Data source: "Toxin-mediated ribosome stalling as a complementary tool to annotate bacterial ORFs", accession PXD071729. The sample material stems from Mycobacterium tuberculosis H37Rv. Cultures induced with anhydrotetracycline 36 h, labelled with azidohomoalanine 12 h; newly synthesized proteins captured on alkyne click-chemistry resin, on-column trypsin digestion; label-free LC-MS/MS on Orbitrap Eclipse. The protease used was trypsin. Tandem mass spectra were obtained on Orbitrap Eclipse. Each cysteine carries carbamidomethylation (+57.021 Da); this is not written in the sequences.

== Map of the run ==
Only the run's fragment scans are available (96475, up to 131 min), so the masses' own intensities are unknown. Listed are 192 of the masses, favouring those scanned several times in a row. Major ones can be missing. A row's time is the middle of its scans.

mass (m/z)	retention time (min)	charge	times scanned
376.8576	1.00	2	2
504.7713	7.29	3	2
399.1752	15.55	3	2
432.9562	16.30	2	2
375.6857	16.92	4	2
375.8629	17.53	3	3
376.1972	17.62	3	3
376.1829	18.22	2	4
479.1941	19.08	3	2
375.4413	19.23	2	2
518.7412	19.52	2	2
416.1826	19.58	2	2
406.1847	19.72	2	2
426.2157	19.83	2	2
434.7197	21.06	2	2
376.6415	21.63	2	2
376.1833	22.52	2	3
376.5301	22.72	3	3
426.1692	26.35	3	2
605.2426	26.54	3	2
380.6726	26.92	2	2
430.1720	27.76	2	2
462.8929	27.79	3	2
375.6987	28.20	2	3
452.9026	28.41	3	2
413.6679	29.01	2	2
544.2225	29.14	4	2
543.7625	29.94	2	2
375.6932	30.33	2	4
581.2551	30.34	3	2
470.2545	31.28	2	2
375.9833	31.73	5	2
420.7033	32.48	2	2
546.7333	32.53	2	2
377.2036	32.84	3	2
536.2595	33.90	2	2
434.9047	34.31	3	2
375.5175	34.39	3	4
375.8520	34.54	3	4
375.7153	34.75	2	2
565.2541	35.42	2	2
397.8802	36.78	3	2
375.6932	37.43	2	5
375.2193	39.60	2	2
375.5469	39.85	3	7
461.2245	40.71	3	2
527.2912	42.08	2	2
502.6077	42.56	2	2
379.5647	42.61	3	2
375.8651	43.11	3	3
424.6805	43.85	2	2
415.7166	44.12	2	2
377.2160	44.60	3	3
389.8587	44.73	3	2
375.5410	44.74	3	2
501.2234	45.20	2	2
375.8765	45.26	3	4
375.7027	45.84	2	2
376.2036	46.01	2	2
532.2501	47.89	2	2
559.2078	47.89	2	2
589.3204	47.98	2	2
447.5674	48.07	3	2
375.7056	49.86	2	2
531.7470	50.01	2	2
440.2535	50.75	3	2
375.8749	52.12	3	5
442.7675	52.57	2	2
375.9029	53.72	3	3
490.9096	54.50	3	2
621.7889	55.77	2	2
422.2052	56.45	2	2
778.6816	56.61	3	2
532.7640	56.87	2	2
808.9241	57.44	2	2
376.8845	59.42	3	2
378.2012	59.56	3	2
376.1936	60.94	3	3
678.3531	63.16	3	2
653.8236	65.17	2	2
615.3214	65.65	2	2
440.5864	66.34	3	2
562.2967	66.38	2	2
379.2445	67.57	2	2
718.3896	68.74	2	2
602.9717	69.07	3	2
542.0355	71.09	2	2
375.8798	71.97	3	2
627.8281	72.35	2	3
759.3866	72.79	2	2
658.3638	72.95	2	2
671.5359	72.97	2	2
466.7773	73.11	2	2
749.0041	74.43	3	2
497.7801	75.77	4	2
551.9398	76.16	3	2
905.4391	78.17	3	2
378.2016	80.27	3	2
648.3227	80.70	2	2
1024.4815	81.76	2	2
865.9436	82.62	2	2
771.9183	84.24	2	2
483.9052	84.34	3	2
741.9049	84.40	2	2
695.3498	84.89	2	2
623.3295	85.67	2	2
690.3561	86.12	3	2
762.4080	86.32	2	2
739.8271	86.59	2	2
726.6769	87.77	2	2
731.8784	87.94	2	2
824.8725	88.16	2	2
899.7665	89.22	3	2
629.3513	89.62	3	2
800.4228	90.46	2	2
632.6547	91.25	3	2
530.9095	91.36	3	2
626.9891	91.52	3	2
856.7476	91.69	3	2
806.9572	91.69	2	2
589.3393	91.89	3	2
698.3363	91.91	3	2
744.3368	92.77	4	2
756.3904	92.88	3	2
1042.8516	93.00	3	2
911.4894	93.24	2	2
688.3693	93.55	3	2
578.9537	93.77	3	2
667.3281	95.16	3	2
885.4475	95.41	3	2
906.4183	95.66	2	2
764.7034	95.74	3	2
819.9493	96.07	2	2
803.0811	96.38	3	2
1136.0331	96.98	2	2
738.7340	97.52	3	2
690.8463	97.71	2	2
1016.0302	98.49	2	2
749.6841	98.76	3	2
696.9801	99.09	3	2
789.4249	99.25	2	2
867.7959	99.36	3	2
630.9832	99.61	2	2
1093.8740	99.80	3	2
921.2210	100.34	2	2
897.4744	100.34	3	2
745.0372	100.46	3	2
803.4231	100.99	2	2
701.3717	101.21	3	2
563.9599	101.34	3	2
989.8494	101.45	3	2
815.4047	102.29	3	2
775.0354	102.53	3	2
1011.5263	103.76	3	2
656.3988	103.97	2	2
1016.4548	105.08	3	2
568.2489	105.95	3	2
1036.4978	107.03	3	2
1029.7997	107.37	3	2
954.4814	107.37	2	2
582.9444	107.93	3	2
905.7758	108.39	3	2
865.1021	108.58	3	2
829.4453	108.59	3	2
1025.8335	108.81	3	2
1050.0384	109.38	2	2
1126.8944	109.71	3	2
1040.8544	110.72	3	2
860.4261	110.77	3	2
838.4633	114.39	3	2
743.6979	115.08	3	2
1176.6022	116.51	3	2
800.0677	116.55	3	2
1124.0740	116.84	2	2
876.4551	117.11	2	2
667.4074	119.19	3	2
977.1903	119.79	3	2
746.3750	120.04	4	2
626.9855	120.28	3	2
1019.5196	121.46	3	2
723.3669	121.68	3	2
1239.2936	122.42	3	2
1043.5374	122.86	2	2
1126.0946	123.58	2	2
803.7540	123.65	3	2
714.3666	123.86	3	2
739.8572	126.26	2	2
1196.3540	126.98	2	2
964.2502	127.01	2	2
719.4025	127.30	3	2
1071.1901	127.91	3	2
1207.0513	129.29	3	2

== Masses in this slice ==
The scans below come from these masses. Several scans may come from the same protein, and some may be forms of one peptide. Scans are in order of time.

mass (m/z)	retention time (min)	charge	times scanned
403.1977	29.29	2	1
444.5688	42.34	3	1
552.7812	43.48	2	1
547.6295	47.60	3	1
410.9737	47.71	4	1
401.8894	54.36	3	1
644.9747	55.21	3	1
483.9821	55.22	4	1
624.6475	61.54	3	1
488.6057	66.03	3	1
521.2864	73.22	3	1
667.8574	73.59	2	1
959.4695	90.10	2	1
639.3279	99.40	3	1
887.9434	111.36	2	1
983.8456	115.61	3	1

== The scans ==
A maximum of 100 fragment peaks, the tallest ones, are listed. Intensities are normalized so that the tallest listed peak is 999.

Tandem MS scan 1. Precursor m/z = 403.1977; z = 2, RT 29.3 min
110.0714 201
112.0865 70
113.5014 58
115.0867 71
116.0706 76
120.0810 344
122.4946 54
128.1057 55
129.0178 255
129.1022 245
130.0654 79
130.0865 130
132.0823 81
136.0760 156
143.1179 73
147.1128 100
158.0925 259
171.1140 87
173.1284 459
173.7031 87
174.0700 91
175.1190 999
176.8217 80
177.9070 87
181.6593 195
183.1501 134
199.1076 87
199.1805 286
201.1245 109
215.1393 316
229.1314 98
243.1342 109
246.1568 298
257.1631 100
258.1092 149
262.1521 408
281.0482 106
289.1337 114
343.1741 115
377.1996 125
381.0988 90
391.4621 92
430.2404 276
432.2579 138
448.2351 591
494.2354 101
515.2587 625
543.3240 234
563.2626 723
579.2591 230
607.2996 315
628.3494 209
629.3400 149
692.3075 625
Possible sequences:
#1 IEDAAMR, probability 99%
Source protein: Chromosome partition protein Smc (smc, P9WGF3)
Interpreted peaks: {"175.1190": "y1", "563.2626": "y5", "692.3075": "y6", "448.2351": "y4", "215.1393": "a2", "158.0925": "y1-NH3", "258.1092": "internal DAA", "377.1996": "y3", "289.1337": "y2-NH3", "243.1342": "b2", "112.0865": "R-NH3 immonium"}

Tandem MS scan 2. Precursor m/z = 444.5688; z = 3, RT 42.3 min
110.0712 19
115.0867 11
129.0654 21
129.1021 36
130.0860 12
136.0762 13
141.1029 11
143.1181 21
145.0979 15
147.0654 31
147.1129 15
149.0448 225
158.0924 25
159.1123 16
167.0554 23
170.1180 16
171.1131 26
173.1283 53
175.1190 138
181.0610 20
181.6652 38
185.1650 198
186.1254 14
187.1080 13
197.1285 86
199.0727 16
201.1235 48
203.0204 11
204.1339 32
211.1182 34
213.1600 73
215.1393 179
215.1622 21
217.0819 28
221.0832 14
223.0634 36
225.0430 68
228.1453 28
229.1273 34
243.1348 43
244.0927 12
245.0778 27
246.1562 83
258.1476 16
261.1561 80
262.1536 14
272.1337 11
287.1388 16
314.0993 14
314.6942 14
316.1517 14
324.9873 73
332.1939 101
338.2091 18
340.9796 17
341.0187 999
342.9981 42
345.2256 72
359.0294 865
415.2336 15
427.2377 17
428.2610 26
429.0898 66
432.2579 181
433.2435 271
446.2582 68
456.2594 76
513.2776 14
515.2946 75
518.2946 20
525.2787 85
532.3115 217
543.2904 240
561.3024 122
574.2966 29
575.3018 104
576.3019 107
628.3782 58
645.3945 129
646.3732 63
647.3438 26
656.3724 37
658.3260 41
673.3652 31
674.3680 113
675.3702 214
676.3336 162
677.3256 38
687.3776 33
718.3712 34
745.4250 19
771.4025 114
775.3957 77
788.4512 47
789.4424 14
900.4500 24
Possible sequences:
#1 ARVESIDESVAR, probability 99%
Source protein: Chromosome partition protein Smc (smc, P9WGF3)
Interpreted peaks: {"543.2904": "b5", "432.2579": "y4", "676.3336": "y6", "175.1190": "y1", "561.3024": "y5", "771.4025": "b7", "525.2787": "b5-H2O", "246.1562": "y2", "456.2594": "b4", "515.2946": "a5", "345.2256": "y3", "628.3782": "a6", "658.3260": "y6-H2O", "656.3724": "b6", "211.1182": "b2-NH3", "229.1273": "y2-NH3", "228.1453": "b2", "428.2610": "a4", "158.0924": "y1-NH3", "900.4500": "b8", "258.1476": "internal SVA", "415.2336": "y4-NH3", "316.1517": "internal VES"}
Apparently also in the isolation window: EIIVTAGGK [z=2] - y1 147.1129, y2 204.1339, b2 243.1348, y3 261.1561, y4 332.1939, y5 433.2435, y6 532.3115, y7 645.3945

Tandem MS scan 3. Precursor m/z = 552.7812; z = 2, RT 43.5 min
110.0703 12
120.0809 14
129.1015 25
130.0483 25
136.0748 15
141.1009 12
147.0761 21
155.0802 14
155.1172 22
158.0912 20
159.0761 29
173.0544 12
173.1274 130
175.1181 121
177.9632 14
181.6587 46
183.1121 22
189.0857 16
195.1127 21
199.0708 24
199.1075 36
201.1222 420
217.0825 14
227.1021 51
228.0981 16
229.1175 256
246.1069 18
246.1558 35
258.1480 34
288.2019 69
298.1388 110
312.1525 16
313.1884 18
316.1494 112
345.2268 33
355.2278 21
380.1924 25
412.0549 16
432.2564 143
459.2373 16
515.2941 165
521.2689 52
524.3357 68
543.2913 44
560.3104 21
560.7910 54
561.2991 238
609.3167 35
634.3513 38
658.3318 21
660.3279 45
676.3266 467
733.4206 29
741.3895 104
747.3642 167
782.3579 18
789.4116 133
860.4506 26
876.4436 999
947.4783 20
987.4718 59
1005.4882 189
Against scan 2, the neutral mass is about 227.14 Da lighter. Recurring here: scan 2's y1, y2, y3, y4, y5 and y6. Moved by the same mass: scan 2's b4 to 229.1175 (b2 here), b5 to 316.1494 (b3 here).
Possible sequences:
#1 VESIDESVAR, probability 99%
Source protein: Chromosome partition protein Smc (smc, P9WGF3)
Interpreted peaks: {"876.4436": "y8", "676.3266": "y6", "201.1222": "a2", "229.1175": "b2", "561.2991": "y5", "1005.4882": "y9", "432.2564": "y4", "789.4116": "y7", "175.1181": "y1", "316.1494": "b3", "298.1388": "b3-H2O", "987.4718": "y9-H2O", "543.2913": "y5-H2O", "246.1558": "y2", "345.2268": "y3", "199.0708": "internal ES-H2O", "158.0912": "y1-NH3", "189.0857": "internal ES-CO", "217.0825": "internal ES"}

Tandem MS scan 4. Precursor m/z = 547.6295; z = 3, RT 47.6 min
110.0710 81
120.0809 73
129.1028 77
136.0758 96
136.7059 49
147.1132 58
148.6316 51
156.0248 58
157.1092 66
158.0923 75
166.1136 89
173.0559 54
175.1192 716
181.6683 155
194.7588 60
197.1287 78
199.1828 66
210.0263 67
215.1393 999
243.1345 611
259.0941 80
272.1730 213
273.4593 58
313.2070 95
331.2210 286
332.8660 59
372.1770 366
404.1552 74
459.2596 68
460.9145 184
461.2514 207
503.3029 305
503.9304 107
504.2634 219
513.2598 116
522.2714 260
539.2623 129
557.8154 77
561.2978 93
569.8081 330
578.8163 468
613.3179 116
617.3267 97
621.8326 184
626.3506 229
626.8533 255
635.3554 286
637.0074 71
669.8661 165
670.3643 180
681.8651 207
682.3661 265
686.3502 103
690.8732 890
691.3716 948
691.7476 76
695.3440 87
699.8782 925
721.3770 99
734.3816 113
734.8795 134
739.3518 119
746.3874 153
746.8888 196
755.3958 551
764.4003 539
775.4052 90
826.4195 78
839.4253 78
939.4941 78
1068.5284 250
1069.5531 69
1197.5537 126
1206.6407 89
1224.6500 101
Possible sequences:
#1 LEEILQSRPEDRR, probability 99%
Source protein: Chromosome partition protein Smc (smc, P9WGF3)
Interpreted peaks: {"215.1393": "a2", "691.3716": "y11-H2O 2+ 13C", "699.8782": "y11 2+", "690.8732": "y11-H2O 2+", "175.1192": "y1", "243.1345": "b2", "755.3958": "y12-H2O 2+", "764.4003": "y12 2+", "578.8163": "y9 2+", "372.1770": "b3", "569.8081": "y9-H2O 2+", "635.3554": "y10 2+", "331.2210": "y2", "522.2714": "y8 2+", "626.8533": "y10-H2O 2+ 13C", "626.3506": "y10-H2O 2+", "166.1136": "y2 2+", "259.0941": "internal EE", "158.0923": "y1-NH3", "157.1092": "y1-H2O"}

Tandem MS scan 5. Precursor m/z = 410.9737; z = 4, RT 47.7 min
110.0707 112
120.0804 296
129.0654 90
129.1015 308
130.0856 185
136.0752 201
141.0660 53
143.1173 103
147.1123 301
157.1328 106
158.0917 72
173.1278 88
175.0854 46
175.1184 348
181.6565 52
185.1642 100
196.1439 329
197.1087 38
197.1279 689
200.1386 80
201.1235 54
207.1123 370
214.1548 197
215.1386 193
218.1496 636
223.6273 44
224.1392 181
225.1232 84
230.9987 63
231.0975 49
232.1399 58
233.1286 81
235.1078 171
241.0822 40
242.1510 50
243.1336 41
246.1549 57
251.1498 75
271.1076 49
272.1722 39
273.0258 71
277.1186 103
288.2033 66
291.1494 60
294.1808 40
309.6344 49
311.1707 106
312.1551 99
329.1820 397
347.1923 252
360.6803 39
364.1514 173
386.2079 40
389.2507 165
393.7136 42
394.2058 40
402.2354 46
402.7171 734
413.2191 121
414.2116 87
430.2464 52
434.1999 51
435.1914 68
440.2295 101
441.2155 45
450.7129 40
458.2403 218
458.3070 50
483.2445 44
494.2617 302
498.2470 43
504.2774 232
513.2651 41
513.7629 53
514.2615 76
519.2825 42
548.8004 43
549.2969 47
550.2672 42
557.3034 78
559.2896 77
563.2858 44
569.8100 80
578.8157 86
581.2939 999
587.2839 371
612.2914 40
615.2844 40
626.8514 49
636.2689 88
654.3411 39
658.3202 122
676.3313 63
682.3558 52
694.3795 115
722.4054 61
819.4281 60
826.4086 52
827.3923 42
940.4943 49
The same neutral mass as scan 4, at another charge and at about the same time. Recurring here: that scan's b2, y1 and y9 2+.
Possible sequences:
#1 LEEILQSRPEDRR, probability 90%
Source protein: Chromosome partition protein Smc (smc, P9WGF3)
Interpreted peaks: {"175.1184": "y1", "458.2403": "y7 2+", "215.1386": "a2", "578.8157": "y9 2+", "225.1232": "b2-H2O", "569.8100": "y9-H2O 2+", "158.0917": "y1-NH3", "513.7629": "y8-NH3 2+", "223.6273": "y3 2+", "243.1336": "b2", "513.2651": "y8-H2O 2+", "386.2079": "y9 3+"}
Apparently also in the isolation window: QLSFEAK [z=2] - y1 147.1123, y2 218.1496, b2 242.1510, b3 329.1820, y3 347.1923, y4 494.2617, y5 581.2939, b6 676.3313, y6 694.3795

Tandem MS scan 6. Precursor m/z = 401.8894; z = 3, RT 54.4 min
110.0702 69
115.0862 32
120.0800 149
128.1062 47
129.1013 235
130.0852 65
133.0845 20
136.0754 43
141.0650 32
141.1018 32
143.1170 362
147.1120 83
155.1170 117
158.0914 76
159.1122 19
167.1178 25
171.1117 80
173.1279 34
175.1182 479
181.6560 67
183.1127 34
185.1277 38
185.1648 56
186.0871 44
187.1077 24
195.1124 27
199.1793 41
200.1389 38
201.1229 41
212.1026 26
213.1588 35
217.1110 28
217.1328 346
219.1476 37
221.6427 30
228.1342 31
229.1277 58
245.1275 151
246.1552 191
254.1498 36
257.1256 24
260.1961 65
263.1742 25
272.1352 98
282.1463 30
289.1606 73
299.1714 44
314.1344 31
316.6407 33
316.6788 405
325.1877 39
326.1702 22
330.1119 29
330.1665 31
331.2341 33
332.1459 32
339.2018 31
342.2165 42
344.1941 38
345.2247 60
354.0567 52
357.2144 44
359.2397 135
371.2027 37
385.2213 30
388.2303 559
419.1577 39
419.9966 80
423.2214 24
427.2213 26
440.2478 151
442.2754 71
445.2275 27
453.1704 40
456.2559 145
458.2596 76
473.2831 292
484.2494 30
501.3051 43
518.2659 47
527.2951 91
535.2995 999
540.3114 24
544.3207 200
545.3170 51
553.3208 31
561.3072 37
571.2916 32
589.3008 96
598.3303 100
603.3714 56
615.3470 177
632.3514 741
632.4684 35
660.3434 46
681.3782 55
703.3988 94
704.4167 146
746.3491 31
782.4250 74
Possible sequences:
#1 KLDTMAANLAR, probability 99%
Source protein: Chromosome partition protein Smc (smc, P9WGF3)
Interpreted peaks: {"175.1182": "y1", "473.2831": "y4", "544.3207": "y5", "246.1552": "y2", "615.3470": "y6", "440.2478": "b4-H2O", "456.2559": "y4-NH3", "359.2397": "y3", "598.3303": "y6-NH3", "589.3008": "b5", "527.2951": "y5-NH3", "458.2596": "b4", "158.0914": "y1-NH3", "229.1277": "y2-NH3", "660.3434": "b6", "299.1714": "internal ANL", "357.2144": "b3", "342.2165": "y3-NH3", "419.1577": "internal DTMA", "561.3072": "a5", "571.2916": "b5-H2O", "339.2018": "b3-H2O", "330.1665": "internal LDT", "257.1256": "internal AAN"}

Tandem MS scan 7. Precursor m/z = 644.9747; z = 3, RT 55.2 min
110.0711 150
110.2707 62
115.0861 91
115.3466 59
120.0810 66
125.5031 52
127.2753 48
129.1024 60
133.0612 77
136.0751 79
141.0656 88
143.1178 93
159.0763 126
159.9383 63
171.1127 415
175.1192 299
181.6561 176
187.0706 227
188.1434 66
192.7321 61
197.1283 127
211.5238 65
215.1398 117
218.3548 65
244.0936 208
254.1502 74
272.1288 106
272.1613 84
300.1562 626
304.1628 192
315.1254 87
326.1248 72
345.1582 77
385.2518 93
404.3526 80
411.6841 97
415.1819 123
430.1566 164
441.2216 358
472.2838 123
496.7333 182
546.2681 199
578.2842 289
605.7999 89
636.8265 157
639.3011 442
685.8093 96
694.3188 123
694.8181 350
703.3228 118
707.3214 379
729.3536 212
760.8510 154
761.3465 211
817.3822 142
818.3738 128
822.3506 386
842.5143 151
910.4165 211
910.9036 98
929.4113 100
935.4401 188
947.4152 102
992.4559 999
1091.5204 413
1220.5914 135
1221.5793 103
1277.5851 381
Possible sequences:
#1 IGELDQGEVGLDEHHER, probability 99%
Source protein: Chromosome partition protein Smc (smc, P9WGF3)
Interpreted peaks: {"992.4559": "y8", "300.1562": "b3", "639.3011": "y11 2+", "171.1127": "b2", "1091.5204": "y9", "822.3506": "y6", "1277.5851": "y11", "707.3214": "y5", "441.2216": "y3", "694.8181": "y12-NH3 2+", "175.1192": "y1", "578.2842": "y4", "187.0706": "internal GE", "761.3465": "y13 2+ 13C", "910.4165": "y16 2+", "244.0936": "internal DQ", "546.2681": "y9 2+", "304.1628": "y2", "935.4401": "y7", "496.7333": "y8 2+", "430.1566": "internal DQGE", "760.8510": "y13 2+", "110.0711": "H immonium", "817.3822": "y14 2+", "159.0763": "internal GE-CO", "694.3188": "y12-H2O 2+", "415.1819": "internal GELD", "703.3228": "y12 2+", "411.6841": "y6 2+", "143.1178": "a2", "272.1613": "a3", "345.1582": "y5-H2O 2+"}

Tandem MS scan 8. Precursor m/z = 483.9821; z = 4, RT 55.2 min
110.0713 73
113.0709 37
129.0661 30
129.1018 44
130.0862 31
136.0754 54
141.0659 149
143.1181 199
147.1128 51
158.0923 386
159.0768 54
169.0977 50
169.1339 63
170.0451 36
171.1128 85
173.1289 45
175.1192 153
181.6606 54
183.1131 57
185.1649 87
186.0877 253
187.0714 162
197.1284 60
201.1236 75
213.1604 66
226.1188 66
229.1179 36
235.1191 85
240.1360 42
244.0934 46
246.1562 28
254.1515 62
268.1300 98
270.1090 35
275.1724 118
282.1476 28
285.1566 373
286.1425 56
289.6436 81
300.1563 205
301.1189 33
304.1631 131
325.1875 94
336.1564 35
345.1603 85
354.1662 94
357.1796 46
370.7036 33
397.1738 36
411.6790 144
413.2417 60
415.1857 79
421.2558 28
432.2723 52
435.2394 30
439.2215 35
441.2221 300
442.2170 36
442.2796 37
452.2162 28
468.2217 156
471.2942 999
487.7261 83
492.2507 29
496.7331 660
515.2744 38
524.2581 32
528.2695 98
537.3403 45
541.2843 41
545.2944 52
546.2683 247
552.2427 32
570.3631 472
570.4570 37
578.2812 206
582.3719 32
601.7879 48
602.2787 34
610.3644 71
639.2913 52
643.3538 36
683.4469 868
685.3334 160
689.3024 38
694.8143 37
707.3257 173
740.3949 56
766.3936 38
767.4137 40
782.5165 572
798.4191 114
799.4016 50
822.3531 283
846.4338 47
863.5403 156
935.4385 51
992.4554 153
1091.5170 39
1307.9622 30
Same neutral mass as scan 7, at another charge and at about the same time. Shared peaks include that scan's y6, y6 2+, y7, y8, y8 2+, y9, y9 2+ and y11 2+.
Possible sequences:
#1 IGELDQGEVGLDEHHER, probability 99%
Source protein: Chromosome partition protein Smc (smc, P9WGF3)
Interpreted peaks: {"496.7331": "y8 2+", "158.0923": "y1-NH3", "441.2221": "y3", "822.3531": "y6", "546.2683": "y9 2+", "578.2812": "y4", "300.1563": "b3", "143.1181": "a2", "707.3257": "y5", "468.2217": "y7 2+", "175.1192": "y1", "992.4554": "y8", "411.6790": "y6 2+", "304.1631": "y2", "268.1300": "internal GEV-H2O", "528.2695": "b5", "354.1662": "y5 2+", "171.1128": "b2", "345.1603": "y5-H2O 2+", "487.7261": "y8-H2O 2+", "289.6436": "y4 2+", "415.1857": "internal GELD", "110.0713": "H immonium", "413.2417": "b4", "286.1425": "internal GEV", "639.2913": "y11 2+", "935.4385": "y7", "601.7879": "y10-H2O 2+", "357.1796": "internal LDQ", "1091.5170": "y9", "694.8143": "y12-NH3 2+", "602.2787": "y10-NH3 2+", "282.1476": "b3-H2O"}
Apparently also in the isolation window: NAVIVPVGAK [z=2] - y1 147.1128, b2 186.0877, y3 275.1724, b3 285.1566, y5 471.2942, y6 570.3631, y7 683.4469, y8 782.5165

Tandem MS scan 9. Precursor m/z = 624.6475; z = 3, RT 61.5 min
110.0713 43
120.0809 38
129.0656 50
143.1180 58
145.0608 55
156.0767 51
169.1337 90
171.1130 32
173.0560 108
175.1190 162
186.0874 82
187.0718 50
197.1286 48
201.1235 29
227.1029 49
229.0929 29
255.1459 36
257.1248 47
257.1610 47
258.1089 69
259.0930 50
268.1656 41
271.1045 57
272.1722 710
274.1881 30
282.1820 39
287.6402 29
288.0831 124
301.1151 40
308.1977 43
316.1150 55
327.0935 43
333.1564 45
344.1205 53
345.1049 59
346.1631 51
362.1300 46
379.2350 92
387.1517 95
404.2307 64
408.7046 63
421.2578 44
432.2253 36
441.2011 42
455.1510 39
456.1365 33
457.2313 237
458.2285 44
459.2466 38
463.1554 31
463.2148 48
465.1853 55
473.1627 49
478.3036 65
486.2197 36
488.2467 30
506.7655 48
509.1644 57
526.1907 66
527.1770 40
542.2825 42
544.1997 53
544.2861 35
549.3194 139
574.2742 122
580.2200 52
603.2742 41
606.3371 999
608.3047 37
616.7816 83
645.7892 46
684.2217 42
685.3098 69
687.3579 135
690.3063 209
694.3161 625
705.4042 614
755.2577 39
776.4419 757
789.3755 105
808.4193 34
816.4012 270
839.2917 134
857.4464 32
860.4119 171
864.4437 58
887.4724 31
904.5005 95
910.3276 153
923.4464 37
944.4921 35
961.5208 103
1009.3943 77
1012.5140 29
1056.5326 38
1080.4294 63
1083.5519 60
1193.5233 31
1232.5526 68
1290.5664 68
Possible sequences:
#1 AHHLDIEPVAVSDTDPR, probability 99%
Source protein: Chromosome partition protein Smc (smc, P9WGF3)
Interpreted peaks: {"272.1722": "y2", "816.4012": "b7", "457.2313": "b8 2+", "690.3063": "y6", "860.4119": "y8", "175.1190": "y1", "687.3579": "b6", "574.2742": "b5", "789.3755": "y7", "408.7046": "b7 2+", "1083.5519": "b10", "346.1631": "b3", "506.7655": "b9 2+", "110.0713": "H immonium", "542.2825": "b10 2+", "603.2742": "y5", "268.1656": "internal PVA", "1056.5326": "y10", "459.2466": "b4", "255.1459": "y2-NH3", "488.2467": "y4", "287.6402": "b5 2+", "1012.5140": "b9"}
Apparently also in the isolation window: AGEEVPPLAVAGSDDGHDH [z=3] - b2 129.0656, y1 156.0767, b3 258.1089, y2 271.1045, b4 387.1517, y4 465.1853, b5 486.2197, y8 839.2917, b9 864.4437, y9 910.3276, y10 1009.3943, y11 1080.4294, y12 1193.5233, y13 1290.5664

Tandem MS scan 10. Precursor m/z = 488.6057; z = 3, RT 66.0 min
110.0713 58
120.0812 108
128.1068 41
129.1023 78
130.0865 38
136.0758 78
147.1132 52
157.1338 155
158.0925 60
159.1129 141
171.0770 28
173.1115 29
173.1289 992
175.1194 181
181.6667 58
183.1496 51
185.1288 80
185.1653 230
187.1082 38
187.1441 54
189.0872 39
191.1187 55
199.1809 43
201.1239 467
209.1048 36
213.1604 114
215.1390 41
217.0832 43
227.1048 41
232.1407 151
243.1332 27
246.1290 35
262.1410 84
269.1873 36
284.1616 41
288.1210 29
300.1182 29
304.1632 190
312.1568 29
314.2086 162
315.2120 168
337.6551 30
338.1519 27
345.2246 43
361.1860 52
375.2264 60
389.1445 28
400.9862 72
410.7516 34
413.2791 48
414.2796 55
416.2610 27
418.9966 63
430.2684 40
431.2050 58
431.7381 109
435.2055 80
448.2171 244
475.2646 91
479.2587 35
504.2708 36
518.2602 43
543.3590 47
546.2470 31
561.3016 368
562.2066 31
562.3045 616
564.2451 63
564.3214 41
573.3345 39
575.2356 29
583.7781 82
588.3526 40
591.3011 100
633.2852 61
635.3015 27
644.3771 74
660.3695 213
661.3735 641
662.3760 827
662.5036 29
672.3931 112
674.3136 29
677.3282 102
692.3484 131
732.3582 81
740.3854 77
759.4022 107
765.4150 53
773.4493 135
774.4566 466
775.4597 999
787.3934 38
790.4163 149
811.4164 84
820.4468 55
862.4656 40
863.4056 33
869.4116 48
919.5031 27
Possible sequences:
#1 KLSTLEVTSEIDK picked at isotope +1, probability 90%
Source protein: Chromosome partition protein Smc (smc, P9WGF3)
Interpreted peaks: {"692.3484": "y6", "672.3931": "b6", "591.3011": "y5", "262.1410": "y2", "129.1023": "y1-H2O", "375.2264": "y3", "147.1132": "y1", "543.3590": "b5", "430.2684": "b4", "130.0865": "y1-NH3", "504.2708": "y4"}

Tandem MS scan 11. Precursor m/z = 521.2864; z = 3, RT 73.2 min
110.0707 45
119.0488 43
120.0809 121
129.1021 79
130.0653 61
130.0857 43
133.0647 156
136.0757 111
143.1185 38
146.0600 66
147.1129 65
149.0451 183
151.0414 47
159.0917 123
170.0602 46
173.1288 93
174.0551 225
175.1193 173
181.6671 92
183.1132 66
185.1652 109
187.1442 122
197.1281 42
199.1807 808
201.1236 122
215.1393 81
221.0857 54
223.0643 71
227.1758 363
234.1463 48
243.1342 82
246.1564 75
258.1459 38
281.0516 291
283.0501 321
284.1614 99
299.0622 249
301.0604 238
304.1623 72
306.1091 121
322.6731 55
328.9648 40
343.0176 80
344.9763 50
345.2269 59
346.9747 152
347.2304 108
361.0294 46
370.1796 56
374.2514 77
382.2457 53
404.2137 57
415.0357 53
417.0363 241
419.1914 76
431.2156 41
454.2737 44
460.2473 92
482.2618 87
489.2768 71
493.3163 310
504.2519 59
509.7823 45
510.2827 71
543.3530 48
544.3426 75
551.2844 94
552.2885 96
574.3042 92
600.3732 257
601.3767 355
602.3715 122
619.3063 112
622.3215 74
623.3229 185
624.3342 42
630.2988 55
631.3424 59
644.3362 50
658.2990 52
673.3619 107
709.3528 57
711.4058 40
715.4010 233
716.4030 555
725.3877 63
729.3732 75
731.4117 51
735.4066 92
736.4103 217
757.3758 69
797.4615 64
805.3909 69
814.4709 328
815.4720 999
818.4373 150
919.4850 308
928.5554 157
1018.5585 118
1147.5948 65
Possible sequences:
#1 LSTLEVTSEIDKAR, probability 90%
Source protein: Chromosome partition protein Smc (smc, P9WGF3)
Interpreted peaks: {"919.4850": "y8", "175.1193": "y1", "818.4373": "y7", "201.1236": "b2", "1018.5585": "y9", "284.1614": "b3-H2O", "173.1288": "a2", "460.2473": "y8 2+", "574.3042": "y10 2+", "374.2514": "y3", "246.1564": "y2", "489.2768": "y4", "183.1132": "b2-H2O", "1147.5948": "y10", "731.4117": "y6", "509.7823": "y9 2+"}
Apparently also in the isolation window: LLVDGPVLSK [z=2] - y1 147.1129, b2 227.1758, y2 234.1463, y3 347.2304, y5 543.3530, y6 600.3732, y7 715.4010, y8 814.4709

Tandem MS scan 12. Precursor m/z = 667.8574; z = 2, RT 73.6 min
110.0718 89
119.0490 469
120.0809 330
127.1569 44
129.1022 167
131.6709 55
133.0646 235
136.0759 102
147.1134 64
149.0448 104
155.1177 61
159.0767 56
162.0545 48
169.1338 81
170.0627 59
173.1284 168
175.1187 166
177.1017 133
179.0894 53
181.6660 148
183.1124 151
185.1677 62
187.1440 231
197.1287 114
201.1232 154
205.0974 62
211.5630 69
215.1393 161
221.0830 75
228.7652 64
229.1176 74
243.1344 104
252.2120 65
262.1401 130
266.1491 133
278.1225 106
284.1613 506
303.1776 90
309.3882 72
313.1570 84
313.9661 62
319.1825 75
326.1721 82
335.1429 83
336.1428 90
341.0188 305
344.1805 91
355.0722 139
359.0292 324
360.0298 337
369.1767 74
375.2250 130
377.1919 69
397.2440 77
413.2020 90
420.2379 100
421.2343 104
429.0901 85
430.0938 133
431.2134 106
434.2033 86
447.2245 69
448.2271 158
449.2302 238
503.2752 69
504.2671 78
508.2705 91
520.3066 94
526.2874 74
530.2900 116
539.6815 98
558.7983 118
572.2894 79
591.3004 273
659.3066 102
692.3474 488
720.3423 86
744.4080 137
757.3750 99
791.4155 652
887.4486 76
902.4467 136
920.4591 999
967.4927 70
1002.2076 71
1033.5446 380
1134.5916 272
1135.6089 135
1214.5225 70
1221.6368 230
Against scan 11, this peptide measures about 227.14 Da lighter. Recurring here: that scan's b2. Shifted by that mass: scan 11's y3 to 147.1134 (y1 here), y4 to 262.1401 (y2 here), y6 to 504.2671 (y4 here), y7 to 591.3004 (y5 here), y8 to 692.3474 (y6 here).
Possible sequences:
#1 LSTLEVTSEIDK, probability 99%
Source protein: Chromosome partition protein Smc (smc, P9WGF3)
Interpreted peaks: {"920.4591": "y8", "791.4155": "y7", "284.1613": "b3-H2O", "692.3474": "y6", "1033.5446": "y9", "591.3004": "y5", "1134.5916": "y10", "173.1284": "a2", "129.1022": "y1-H2O", "201.1232": "b2", "183.1124": "b2-H2O", "744.4080": "b7", "902.4467": "y8-H2O", "262.1401": "y2", "375.2250": "y3", "558.7983": "y10-H2O 2+", "431.2134": "internal STLE", "508.2705": "y9-H2O 2+", "344.1805": "internal TLE", "326.1721": "internal TLE-H2O", "504.2671": "y4", "397.2440": "b4-H2O", "526.2874": "b5-H2O", "147.1134": "y1"}

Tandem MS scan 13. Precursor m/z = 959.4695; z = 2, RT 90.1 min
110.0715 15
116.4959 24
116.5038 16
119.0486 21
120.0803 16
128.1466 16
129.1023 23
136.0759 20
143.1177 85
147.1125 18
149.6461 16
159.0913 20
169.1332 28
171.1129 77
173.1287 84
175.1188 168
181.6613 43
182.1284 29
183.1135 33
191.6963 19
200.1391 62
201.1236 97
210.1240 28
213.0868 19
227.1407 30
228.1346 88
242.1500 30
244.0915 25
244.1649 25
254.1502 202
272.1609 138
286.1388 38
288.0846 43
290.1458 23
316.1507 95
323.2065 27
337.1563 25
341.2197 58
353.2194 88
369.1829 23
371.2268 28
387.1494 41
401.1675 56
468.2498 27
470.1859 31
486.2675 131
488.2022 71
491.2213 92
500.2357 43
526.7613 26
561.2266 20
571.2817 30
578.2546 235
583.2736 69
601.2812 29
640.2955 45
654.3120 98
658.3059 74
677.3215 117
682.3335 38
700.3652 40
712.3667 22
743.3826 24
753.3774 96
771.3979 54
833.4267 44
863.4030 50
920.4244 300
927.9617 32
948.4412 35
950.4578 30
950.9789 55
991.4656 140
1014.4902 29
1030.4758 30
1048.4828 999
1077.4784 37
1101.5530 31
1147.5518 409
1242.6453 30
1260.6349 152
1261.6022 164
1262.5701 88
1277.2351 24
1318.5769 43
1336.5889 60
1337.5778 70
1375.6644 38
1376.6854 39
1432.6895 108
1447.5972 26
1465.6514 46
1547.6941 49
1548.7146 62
Possible sequences:
#1 AVTVDGDLVGAGWVSGGSDR, probability 99%
Source protein: Chromosome partition protein Smc (smc, P9WGF3)
Interpreted peaks: {"1048.4828": "y11", "1147.5518": "y12", "920.4244": "y9", "578.2546": "y6", "254.1502": "b3-H2O", "175.1188": "y1", "1260.6349": "y13", "991.4656": "y10", "272.1609": "b3", "677.3215": "y7", "1432.6895": "y15", "201.1236": "internal VT", "753.3774": "b8-H2O", "316.1507": "internal TVD", "491.2213": "y5", "228.1346": "internal VGA", "353.2194": "b4-H2O", "143.1177": "a2", "173.1287": "internal VT-CO", "171.1129": "b2", "658.3059": "b7", "341.2197": "internal LVGA", "401.1675": "internal DGDL", "863.4030": "y8", "640.2955": "b7-H2O", "288.0846": "internal DGD", "387.1494": "internal VDGD", "1375.6644": "y14", "286.1388": "internal GDL", "183.1135": "internal VT-H2O", "1030.4758": "y11-H2O", "950.4578": "precursor-H2O 2+", "371.2268": "b4", "468.2498": "b5-H2O", "244.1649": "a3", "290.1458": "y2", "561.2266": "y6-NH3", "159.0913": "W immonium"}

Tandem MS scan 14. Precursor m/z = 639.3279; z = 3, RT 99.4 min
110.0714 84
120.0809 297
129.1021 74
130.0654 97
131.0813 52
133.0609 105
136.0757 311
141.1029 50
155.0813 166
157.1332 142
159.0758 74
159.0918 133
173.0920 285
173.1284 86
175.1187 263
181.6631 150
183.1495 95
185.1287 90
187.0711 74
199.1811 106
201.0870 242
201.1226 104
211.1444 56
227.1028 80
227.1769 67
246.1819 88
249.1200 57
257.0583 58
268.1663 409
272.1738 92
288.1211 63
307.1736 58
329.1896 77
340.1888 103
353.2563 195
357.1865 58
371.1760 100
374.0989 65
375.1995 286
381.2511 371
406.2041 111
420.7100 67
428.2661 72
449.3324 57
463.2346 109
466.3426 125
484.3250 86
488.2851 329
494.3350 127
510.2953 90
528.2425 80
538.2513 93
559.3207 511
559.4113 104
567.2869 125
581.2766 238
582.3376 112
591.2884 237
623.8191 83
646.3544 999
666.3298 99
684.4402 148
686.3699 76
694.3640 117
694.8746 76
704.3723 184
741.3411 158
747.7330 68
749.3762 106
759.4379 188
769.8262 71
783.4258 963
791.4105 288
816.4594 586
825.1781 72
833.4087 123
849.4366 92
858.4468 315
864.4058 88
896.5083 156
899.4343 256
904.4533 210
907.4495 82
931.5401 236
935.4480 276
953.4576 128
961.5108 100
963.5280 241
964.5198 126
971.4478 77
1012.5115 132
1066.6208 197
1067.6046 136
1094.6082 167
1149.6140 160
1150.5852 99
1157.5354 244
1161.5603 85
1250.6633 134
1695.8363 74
Possible sequences:
#1 AESIQHTWFGLSALAER, probability 99%
Source protein: Chromosome partition protein Smc (smc, P9WGF3)
Interpreted peaks: {"646.3544": "y6", "816.4594": "y8", "559.3207": "y5", "488.2851": "y4", "858.4468": "y15 2+", "120.0809": "F immonium", "375.1995": "y3", "173.0920": "a2", "935.4480": "b8-H2O", "175.1187": "y1", "1157.5354": "b10", "201.0870": "b2", "963.5280": "y9", "759.4379": "y7", "1149.6140": "y10", "1250.6633": "y11", "159.0918": "W immonium", "953.4576": "b8", "694.3640": "y12 2+", "749.3762": "y13-H2O 2+", "666.3298": "b6", "849.4366": "y15-H2O 2+", "110.0714": "H immonium", "288.1211": "b3", "357.1865": "y3-H2O"}

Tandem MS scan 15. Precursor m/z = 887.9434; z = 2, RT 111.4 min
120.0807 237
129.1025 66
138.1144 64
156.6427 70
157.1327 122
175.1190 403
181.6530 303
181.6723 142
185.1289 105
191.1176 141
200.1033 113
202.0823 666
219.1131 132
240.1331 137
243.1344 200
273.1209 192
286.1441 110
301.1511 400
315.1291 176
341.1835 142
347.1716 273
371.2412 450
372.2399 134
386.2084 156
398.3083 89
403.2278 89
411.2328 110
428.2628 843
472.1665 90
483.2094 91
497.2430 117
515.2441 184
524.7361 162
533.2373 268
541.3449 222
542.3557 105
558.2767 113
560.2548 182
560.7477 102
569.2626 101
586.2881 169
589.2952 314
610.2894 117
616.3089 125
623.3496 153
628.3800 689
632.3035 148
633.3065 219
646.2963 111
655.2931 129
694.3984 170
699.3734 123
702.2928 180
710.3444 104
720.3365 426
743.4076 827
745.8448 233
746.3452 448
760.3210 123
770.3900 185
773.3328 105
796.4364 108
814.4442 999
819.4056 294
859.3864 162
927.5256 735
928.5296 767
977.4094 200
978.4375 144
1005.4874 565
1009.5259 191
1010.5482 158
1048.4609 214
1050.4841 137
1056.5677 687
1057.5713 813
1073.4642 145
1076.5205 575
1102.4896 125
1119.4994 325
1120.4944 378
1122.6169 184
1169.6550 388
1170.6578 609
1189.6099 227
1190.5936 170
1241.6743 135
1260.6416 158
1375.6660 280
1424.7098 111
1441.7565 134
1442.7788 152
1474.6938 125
Possible sequences:
#1 SNVVDALAWVMGEQGAK, probability 99%
Source protein: Chromosome partition protein Smc (smc, P9WGF3)
Interpreted peaks: {"202.0823": "b2", "1076.5205": "y10", "1005.4874": "y9", "720.3365": "y7", "301.1511": "b3", "589.2952": "y6", "819.4056": "y8", "1375.6660": "y13", "1189.6099": "y11", "515.2441": "b5", "315.1291": "internal GEQ", "586.2881": "b6", "1260.6416": "y12", "386.2084": "y4-NH3", "699.3734": "b7", "497.2430": "b5-H2O", "569.2626": "b6-NH3", "403.2278": "y4", "129.1025": "y1-H2O"}
Apparently also in the isolation window: FAQADVTDEAAVSNALELADSLGPVR [z=3] - y1 175.1190, b2 219.1131, b3 347.1716, y3 371.2412, y4 428.2628, b5 533.2373, y5 541.3449, y6 628.3800, b6 632.3035, y7 743.4076, y8 814.4442, y9 927.5256, b10 1048.4609, y10 1056.5677, b11 1119.4994, y11 1169.6550

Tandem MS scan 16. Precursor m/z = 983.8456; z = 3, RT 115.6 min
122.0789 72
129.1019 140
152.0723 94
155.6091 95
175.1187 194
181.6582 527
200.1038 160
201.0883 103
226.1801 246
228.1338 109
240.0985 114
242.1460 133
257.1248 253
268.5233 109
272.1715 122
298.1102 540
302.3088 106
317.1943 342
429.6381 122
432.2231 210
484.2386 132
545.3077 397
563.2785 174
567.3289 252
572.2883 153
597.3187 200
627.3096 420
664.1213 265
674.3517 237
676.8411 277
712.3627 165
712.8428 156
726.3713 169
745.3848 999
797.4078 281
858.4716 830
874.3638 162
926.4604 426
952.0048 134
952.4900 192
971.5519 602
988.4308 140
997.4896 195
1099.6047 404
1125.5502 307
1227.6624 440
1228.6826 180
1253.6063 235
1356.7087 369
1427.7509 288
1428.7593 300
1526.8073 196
Possible sequences:
#1 KPEELEAEAQQVAVAEQQLLAELDAAR, probability 99%
Source protein: Chromosome partition protein Smc (smc, P9WGF3)
Interpreted peaks: {"745.3848": "y7", "858.4716": "y8", "971.5519": "y9", "1227.6624": "y11", "926.4604": "b8", "627.3096": "b11 2+", "1099.6047": "y10", "545.3077": "y5", "1356.7087": "y12", "317.1943": "y3", "1125.5502": "b10", "1428.7593": "y13 13C", "1427.7509": "y13", "797.4078": "b7", "676.8411": "b12 2+", "257.1248": "internal QQ", "674.3517": "y6", "1253.6063": "b11", "432.2231": "y4", "597.3187": "b5", "1526.8073": "y14", "997.4896": "b9", "175.1187": "y1", "563.2785": "b10 2+", "726.3713": "b6", "712.3627": "b13 2+", "200.1038": "internal AQ", "484.2386": "b4", "228.1338": "internal QV", "201.0883": "internal EA"}

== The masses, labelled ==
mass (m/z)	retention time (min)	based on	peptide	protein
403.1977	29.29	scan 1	IEDAAMR	smc
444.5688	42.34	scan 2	ARVESIDESVAR	smc
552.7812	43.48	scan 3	VESIDESVAR	smc
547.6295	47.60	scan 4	LEEILQSRPEDRR	smc
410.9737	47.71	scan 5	LEEILQSRPEDRR	smc
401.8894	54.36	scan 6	KLDTMAANLAR	smc
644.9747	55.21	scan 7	IGELDQGEVGLDEHHER	smc
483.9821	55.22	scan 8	IGELDQGEVGLDEHHER	smc
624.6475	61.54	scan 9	AHHLDIEPVAVSDTDPR	smc
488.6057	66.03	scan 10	KLSTLEVTSEIDK picked at isotope +1	smc
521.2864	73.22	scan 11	LSTLEVTSEIDKAR	smc
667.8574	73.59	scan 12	LSTLEVTSEIDK	smc
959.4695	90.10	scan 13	AVTVDGDLVGAGWVSGGSDR	smc
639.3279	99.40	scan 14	AESIQHTWFGLSALAER	smc
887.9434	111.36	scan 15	SNVVDALAWVMGEQGAK	smc
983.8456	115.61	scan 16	KPEELEAEAQQVAVAEQQLLAELDAAR	smc

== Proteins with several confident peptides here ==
- Scans 1, 2, 3, 4, 5, 6, 7, 8, 9, 10, 11, 12, 13, 14, 15 and 16: 14 peptides of Chromosome partition protein Smc (smc, P9WGF3). These scans cover residues 38-54, 146-158, 180-190, 283-299, 311-354, 404-415, 420-426, 441-457 and 637-671 of its 1205 residues.